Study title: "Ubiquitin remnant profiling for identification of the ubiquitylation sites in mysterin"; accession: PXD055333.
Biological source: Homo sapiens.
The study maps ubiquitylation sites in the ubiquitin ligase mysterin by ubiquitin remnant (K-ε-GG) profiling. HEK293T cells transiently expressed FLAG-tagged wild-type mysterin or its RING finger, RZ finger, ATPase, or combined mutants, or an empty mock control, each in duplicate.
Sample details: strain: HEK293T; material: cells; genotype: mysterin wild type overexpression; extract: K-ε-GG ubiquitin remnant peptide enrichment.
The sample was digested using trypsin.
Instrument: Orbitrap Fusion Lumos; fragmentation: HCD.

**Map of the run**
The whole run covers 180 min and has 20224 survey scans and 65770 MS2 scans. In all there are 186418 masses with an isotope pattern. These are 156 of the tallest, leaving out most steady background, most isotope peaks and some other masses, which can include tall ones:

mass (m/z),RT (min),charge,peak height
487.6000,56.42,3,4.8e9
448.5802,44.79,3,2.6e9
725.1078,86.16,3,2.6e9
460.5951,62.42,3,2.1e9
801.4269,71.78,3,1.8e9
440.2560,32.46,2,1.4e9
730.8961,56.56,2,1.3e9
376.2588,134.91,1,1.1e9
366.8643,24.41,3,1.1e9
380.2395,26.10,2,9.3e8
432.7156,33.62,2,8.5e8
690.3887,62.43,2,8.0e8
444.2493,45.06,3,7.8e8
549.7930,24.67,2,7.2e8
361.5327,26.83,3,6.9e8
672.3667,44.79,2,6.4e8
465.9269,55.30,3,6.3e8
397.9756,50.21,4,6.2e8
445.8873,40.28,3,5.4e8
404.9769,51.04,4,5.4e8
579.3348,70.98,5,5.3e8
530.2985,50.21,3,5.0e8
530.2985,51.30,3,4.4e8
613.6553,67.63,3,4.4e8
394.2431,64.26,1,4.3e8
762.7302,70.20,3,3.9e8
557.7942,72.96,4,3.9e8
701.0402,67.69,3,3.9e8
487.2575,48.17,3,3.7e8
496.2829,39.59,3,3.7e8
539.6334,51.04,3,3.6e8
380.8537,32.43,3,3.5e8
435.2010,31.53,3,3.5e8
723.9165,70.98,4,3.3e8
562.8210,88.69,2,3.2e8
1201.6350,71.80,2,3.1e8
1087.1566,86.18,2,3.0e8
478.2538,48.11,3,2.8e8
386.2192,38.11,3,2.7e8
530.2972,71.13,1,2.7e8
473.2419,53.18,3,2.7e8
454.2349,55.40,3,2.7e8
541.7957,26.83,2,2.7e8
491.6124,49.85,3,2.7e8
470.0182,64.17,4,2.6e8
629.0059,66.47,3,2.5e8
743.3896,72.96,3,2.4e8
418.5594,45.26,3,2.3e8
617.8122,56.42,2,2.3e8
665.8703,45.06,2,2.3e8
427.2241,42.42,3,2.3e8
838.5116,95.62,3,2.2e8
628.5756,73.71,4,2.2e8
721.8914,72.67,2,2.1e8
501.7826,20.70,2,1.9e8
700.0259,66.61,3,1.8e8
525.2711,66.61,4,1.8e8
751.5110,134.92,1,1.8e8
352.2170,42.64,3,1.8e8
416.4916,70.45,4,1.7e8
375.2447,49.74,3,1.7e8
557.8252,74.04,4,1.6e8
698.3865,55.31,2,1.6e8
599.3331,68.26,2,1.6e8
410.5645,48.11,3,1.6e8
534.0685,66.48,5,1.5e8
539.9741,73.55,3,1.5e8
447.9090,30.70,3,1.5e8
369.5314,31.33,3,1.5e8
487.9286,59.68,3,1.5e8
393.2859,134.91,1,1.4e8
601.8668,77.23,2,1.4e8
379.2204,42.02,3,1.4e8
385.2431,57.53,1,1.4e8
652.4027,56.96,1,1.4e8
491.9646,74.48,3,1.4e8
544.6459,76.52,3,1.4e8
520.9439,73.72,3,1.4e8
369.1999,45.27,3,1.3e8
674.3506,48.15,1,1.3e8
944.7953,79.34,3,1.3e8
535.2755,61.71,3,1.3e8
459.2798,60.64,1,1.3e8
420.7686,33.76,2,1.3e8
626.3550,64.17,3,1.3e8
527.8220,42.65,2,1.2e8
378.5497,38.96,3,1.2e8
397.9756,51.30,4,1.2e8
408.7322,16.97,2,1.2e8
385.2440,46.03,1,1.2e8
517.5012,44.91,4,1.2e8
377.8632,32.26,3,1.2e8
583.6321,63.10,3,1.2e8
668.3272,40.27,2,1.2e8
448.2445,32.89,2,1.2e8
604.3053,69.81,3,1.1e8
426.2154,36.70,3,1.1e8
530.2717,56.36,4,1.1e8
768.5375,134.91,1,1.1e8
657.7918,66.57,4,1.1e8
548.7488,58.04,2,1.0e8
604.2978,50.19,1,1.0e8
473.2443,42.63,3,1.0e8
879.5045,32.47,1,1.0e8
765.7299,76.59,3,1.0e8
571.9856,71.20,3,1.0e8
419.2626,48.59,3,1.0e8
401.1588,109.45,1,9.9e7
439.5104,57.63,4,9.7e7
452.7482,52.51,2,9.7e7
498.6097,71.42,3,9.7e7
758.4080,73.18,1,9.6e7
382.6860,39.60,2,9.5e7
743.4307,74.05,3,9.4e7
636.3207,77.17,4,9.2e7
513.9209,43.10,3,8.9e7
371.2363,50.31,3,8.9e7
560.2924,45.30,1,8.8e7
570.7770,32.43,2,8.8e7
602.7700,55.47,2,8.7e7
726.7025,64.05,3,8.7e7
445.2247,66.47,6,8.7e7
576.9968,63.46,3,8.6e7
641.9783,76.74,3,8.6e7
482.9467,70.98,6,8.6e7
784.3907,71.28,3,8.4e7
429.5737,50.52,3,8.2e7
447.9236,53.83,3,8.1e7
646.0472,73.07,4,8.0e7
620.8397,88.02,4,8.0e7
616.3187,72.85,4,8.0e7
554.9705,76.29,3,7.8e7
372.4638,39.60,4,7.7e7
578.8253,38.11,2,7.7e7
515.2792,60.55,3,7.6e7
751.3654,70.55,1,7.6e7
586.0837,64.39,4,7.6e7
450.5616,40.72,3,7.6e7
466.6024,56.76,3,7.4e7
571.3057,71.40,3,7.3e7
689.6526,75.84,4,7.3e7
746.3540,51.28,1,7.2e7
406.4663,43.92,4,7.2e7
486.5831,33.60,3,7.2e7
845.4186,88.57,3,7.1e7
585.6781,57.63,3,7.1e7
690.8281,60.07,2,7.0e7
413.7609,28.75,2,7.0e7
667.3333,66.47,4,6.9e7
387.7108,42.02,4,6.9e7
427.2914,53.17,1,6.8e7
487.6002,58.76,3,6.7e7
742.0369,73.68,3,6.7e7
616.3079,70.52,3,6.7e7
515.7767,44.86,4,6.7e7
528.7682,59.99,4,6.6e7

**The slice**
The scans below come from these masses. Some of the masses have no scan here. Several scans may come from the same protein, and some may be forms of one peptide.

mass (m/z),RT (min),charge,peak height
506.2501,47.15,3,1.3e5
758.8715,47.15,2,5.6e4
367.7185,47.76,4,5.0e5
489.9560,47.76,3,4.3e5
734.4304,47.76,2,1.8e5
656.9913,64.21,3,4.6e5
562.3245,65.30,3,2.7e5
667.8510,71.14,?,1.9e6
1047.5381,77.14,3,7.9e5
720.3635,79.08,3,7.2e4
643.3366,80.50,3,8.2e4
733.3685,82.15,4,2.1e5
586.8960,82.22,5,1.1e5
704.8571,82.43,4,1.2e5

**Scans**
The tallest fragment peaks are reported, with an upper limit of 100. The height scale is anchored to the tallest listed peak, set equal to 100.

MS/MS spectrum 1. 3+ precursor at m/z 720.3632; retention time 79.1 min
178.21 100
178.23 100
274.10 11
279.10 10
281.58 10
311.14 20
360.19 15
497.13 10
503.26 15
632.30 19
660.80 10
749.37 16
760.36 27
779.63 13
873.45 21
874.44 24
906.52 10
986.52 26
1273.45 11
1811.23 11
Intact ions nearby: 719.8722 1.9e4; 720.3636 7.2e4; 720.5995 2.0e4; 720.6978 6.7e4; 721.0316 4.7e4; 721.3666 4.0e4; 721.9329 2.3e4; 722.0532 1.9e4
Matches:
1) EGSMIDANLK[GG]LLQEAEQR [0.90]
Source protein: Conserved oligomeric Golgi complex subunit 4 (COG4, Q9H9E3)
Peaks accounted for: 274.10 b3 | 503.26 y4 | 632.30 y5 | 760.36 y6 | 873.45 y7 | 986.52 y8

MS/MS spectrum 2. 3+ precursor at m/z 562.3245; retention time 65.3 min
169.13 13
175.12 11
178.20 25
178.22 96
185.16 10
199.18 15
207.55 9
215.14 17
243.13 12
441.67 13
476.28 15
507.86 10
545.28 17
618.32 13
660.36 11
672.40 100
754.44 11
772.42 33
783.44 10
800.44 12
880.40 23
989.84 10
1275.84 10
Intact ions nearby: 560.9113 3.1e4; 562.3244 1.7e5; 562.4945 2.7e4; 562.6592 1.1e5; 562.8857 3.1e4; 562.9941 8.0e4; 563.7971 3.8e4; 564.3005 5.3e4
Matches:
1) SSK[GG]ELLLQPVTISR [0.90]
Source protein: Actin-related protein 2/3 complex subunit 4 (ARPC4, P59998)
Peaks accounted for: 175.12 y1 | 476.28 y4 | 672.40 y6 | 772.42 b6 | 783.44 y7-NH3

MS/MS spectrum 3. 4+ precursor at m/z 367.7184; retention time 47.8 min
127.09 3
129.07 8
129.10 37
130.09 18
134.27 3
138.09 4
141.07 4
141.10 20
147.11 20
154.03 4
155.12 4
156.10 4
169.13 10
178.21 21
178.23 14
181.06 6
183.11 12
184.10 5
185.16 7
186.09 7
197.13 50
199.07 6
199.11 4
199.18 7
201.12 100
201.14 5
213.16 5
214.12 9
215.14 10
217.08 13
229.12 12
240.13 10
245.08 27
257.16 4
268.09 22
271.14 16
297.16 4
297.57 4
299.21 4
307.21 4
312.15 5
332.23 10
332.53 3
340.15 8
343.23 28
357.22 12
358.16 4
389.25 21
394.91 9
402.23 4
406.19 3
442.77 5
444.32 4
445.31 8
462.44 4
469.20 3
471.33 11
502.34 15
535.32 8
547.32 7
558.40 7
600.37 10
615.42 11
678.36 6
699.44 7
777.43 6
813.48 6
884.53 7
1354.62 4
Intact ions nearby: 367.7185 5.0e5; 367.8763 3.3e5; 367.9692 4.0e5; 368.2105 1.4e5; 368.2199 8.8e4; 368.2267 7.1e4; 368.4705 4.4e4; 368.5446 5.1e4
Matches:
1) DLLK[GG]ANVEKPVK [0.99]
Source protein: Golgi reassembly-stacking protein 2 (GORASP2, Q9H8Y8)
Peaks accounted for: 129.10 y1-H2O | 130.09 y1-NH3 | 147.11 y1 | 201.12 a2 | 229.12 b2 | 343.23 y3 | 357.22 int(VEK) | 442.77 y8++ | 471.33 y4 | 600.37 y5 | 699.44 y6 | 813.48 y7 | 884.53 y8

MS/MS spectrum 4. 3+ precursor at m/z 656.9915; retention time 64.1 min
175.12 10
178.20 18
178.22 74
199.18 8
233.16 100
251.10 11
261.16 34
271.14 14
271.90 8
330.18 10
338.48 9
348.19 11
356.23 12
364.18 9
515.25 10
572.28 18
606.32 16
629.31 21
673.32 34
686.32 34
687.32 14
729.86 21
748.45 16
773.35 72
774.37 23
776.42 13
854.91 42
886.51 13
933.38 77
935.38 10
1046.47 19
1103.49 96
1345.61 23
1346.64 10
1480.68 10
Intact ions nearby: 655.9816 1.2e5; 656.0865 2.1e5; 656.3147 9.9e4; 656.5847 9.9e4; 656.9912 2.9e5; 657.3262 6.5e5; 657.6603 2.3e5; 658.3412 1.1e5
Matches:
1) FISYLK[GG]GIC[Carbamidomethyl]SGGGGGPER [0.99]
Source protein: Tumor necrosis factor receptor superfamily member 10D (TNFRSF10D, Q9UBN6)
Peaks accounted for: 175.12 y1 | 233.16 a2 | 251.10 int(SY) | 261.16 b2 | 330.18 b3-H2O | 348.19 b3 | 356.23 int(LK[GG]) | 515.25 y5 | 572.28 y6 | 673.32 y13++ | 686.32 y8 | 729.86 y14++ | 773.35 y9 | 854.91 y16++ | 933.38 y10 | 1046.47 y11 | 1103.49 y12

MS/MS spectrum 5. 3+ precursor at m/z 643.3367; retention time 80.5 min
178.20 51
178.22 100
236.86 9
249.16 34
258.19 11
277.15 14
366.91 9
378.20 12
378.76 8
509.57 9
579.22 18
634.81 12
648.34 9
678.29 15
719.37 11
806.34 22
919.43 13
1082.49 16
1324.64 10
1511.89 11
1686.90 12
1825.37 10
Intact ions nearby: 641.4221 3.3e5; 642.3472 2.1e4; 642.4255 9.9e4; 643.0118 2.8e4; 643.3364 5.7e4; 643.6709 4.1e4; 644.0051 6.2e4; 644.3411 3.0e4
Matches:
1) LYTLIK[GG]YLQVEC[Carbamidomethyl]DR [0.99]
Source protein: Conserved oligomeric Golgi complex subunit 4 (COG4, Q9H9E3)
Peaks accounted for: 249.16 a2 | 277.15 b2 | 378.20 b3 | 579.22 y4 | 678.29 y5 | 719.37 y10++ | 806.34 y6 | 919.43 y7 | 1082.49 y8 | 1324.64 y9

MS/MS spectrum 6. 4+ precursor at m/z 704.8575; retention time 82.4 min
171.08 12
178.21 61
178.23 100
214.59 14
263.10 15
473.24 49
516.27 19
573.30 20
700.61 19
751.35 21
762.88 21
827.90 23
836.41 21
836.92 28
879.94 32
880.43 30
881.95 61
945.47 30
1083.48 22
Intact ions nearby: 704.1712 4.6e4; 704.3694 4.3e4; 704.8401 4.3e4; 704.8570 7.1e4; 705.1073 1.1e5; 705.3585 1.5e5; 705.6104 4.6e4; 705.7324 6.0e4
Matches:
1) RKPVEGYDISFLITNFHTEQMYK [0.60]
Source protein: Actin-related protein 2/3 complex subunit 4 (ARPC4, P59998), if the peptide is right
Peaks accounted for: 473.24 b8++ | 573.30 b10++ | 700.61 precursor-NH3++++ | 762.88 y12++ | 827.90 y13-NH3++ | 836.41 y13++ | 836.92 y13++ isotope | 879.94 y14++ | 945.47 b8 | 1083.48 y8

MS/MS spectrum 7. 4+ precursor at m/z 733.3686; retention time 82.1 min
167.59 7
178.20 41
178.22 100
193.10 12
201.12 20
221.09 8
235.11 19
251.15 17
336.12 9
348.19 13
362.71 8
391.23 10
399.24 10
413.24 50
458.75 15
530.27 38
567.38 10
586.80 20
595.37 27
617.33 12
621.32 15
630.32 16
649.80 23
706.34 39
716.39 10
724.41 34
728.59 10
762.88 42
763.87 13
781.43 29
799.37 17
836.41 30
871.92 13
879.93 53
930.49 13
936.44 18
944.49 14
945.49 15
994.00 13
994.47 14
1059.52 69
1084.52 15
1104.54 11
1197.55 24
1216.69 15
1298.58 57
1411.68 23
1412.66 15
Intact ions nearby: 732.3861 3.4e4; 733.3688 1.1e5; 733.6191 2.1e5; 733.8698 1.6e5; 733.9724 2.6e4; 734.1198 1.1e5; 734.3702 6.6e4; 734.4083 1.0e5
Matches:
1) RK[GG]PVEGYDISFLITNFHTEQMYK [0.99]
Source protein: Actin-related protein 2/3 complex subunit 4 (ARPC4, P59998)
Peaks accounted for: 193.10 int(GY-CO) | 201.12 int(IS) | 221.09 int(GY) | 235.11 int(SF) | 336.12 int(GYD) | 348.19 int(ISF) | 362.71 b5++ | 399.24 b2 | 530.27 b8++ | 567.38 a4 | 586.80 b9++ | 595.37 b4 | 621.32 b10-H2O++ | 630.32 b10++ | 649.80 y10++ | 706.34 y11++ | 724.41 b5 | 762.88 y12++ | 781.43 b6 | 799.37 y6 | 836.41 y13++ | 879.93 y14++ | 936.44 y7 | 944.49 b7 | 945.49 b7 isotope | 994.00 y16++ | 1059.52 b8 | 1197.55 y9 | 1298.58 y10 | 1411.68 y11

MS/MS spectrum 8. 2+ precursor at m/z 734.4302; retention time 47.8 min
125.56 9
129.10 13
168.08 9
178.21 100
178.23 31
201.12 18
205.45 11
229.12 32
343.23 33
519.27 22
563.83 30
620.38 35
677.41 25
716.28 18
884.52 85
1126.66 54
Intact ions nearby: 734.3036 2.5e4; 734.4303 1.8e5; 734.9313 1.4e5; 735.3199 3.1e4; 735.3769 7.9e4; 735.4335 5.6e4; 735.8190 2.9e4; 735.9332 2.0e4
Same neutral mass as scan 3, in a different charge state and at about the same time. Shared peaks include that scan's b2, y3 and y8.
Matches:
1) DLLK[GG]ANVEKPVK [0.90]
Source protein: Golgi reassembly-stacking protein 2 (GORASP2, Q9H8Y8)
Peaks accounted for: 129.10 y1-H2O | 201.12 a2 | 229.12 b2 | 343.23 y3 | 563.83 y9++ | 620.38 y10++ | 884.52 y8 | 1126.66 y9

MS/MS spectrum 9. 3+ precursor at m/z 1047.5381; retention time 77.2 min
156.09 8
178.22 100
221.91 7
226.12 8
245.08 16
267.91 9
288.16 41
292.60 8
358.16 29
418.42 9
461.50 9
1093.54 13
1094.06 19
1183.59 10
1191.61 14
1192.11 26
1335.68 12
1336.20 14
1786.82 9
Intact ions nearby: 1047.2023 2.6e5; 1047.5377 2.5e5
Matches: unidentified

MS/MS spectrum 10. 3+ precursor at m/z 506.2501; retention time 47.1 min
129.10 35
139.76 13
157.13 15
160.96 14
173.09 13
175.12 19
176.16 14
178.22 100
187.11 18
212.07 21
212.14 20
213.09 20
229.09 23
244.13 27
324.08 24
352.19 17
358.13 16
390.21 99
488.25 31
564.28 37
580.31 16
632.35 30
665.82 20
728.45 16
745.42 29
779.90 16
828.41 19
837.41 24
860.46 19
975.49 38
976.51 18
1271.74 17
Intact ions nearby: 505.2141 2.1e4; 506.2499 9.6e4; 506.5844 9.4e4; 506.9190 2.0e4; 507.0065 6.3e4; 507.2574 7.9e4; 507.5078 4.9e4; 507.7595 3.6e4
Matches:
1) NNEALDDLK[GG]SQR [0.99]
Source protein: Endoplasmic reticulum junction formation protein lunapark (LNPK, Q9C0E8)
Peaks accounted for: 175.12 y1 | 212.07 b2-NH3 | 229.09 b2 | 358.13 b3 | 390.21 y3 | 488.25 y7++ | 564.28 b9++ | 580.31 y9++ | 632.35 y4 | 745.42 y5 | 860.46 y6 | 975.49 y7

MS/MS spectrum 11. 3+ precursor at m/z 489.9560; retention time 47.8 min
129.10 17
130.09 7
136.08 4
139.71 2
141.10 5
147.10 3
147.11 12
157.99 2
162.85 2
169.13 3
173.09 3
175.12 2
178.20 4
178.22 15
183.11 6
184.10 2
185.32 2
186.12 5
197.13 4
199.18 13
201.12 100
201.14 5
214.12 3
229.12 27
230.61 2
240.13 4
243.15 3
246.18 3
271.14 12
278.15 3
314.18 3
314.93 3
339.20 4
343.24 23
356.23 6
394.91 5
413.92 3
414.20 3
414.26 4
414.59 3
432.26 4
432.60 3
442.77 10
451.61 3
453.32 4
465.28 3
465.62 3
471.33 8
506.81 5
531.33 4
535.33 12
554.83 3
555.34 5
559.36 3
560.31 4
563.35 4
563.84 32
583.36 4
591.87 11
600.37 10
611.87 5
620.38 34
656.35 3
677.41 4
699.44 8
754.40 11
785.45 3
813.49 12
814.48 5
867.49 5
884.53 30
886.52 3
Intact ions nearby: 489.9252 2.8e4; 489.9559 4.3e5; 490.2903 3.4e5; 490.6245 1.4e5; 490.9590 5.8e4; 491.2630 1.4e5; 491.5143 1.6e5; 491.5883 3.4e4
Same neutral mass as scan 8, in a different charge state and at about the same time. Recurring here: that scan's b2, y3, y8, y9++ and y10++.
Matches:
1) DLLK[GG]ANVEKPVK [0.99]
Source protein: Golgi reassembly-stacking protein 2 (GORASP2, Q9H8Y8)
Peaks accounted for: 129.10 y1-H2O | 130.09 y1-NH3 | 147.11 y1 | 169.13 int(PV-CO) | 186.12 int(NV-CO) | 197.13 int(PV) | 201.12 a2 | 214.12 int(NV) | 229.12 b2 | 246.18 y2 | 314.18 int(K[GG]A) | 343.24 y3 | 356.23 int(LK[GG]) | 413.92 y10+++ | 414.20 int(ANVE) | 442.77 y8++ | 453.32 y4-H2O | 471.33 y4 | 554.83 y9-H2O++ | 563.84 y9++ | 600.37 y5 | 611.87 y10-NH3++ | 620.38 y10++ | 699.44 y6 | 813.49 y7 | 884.53 y8

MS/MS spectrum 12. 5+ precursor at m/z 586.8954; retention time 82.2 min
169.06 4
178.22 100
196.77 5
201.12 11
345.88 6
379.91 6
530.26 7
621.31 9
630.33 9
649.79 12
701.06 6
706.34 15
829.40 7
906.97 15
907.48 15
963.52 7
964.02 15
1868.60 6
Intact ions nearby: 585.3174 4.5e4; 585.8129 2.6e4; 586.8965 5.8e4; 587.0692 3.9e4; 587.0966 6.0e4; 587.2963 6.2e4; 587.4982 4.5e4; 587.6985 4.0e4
Same neutral mass as scan 7, in a different charge state and at about the same time. Recurring here: that scan's b8++, b10++, y10++ and y11++.
Matches:
1) RK[GG]PVEGYDISFLITNFHTEQMYK [0.60]
Source protein: Actin-related protein 2/3 complex subunit 4 (ARPC4, P59998), if the peptide is right
Peaks accounted for: 530.26 b8++ | 621.31 b10-H2O++ | 630.33 b10++ | 649.79 y10++ | 706.34 y11++

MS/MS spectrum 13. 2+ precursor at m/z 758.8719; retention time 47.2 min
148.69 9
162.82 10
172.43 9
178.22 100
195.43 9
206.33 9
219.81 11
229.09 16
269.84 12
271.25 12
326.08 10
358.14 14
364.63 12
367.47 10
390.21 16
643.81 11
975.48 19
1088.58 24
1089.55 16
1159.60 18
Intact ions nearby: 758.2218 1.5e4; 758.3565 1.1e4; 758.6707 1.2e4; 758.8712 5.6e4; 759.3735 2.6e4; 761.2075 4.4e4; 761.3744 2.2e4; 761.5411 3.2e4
Same neutral mass as scan 10, in a different charge state and at about the same time. Shared peaks include that scan's b2, b3, y3 and y7.
Matches:
1) NNEALDDLK[GG]SQR [0.90]
Source protein: Endoplasmic reticulum junction formation protein lunapark (LNPK, Q9C0E8)
Peaks accounted for: 229.09 b2 | 358.14 b3 | 390.21 y3 | 975.48 y7 | 1088.58 y8 | 1159.60 y9

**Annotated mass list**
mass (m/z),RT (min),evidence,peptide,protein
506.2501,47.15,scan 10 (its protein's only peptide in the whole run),NNEALDDLK[GG]SQR,LNPK (rests on one peptide)
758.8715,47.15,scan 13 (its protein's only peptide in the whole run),NNEALDDLK[GG]SQR,LNPK (rests on one peptide)
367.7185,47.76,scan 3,DLLK[GG]ANVEKPVK,GORASP2
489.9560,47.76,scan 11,DLLK[GG]ANVEKPVK,GORASP2
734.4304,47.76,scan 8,DLLK[GG]ANVEKPVK,GORASP2
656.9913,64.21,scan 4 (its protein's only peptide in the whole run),FISYLK[GG]GIC[Carbamidomethyl]SGGGGGPER,TNFRSF10D (rests on one peptide)
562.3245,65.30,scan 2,SSK[GG]ELLLQPVTISR,ARPC4
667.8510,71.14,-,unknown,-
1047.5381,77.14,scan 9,unknown,-
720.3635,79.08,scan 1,EGSMIDANLK[GG]LLQEAEQR,COG4
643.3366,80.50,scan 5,LYTLIK[GG]YLQVEC[Carbamidomethyl]DR,COG4
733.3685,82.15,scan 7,RK[GG]PVEGYDISFLITNFHTEQMYK,ARPC4
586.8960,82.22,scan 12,RK[GG]PVEGYDISFLITNFHTEQMYK (uncertain),"ARPC4, if the peptide is right"
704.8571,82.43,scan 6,RKPVEGYDISFLITNFHTEQMYK (uncertain),"ARPC4, if the peptide is right"

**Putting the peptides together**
- Scans 1 and 5: 2 peptides of Conserved oligomeric Golgi complex subunit 4 (COG4, Q9H9E3). These scans cover residues 177-194 and 299-312 of its 785 residues.
- Scans 2 and 7: 2 peptides of Actin-related protein 2/3 complex subunit 4 (ARPC4, P59998). These scans cover residues 42-55 and 106-128 of its 168 residues. Scans 6 and 12 may belong here too.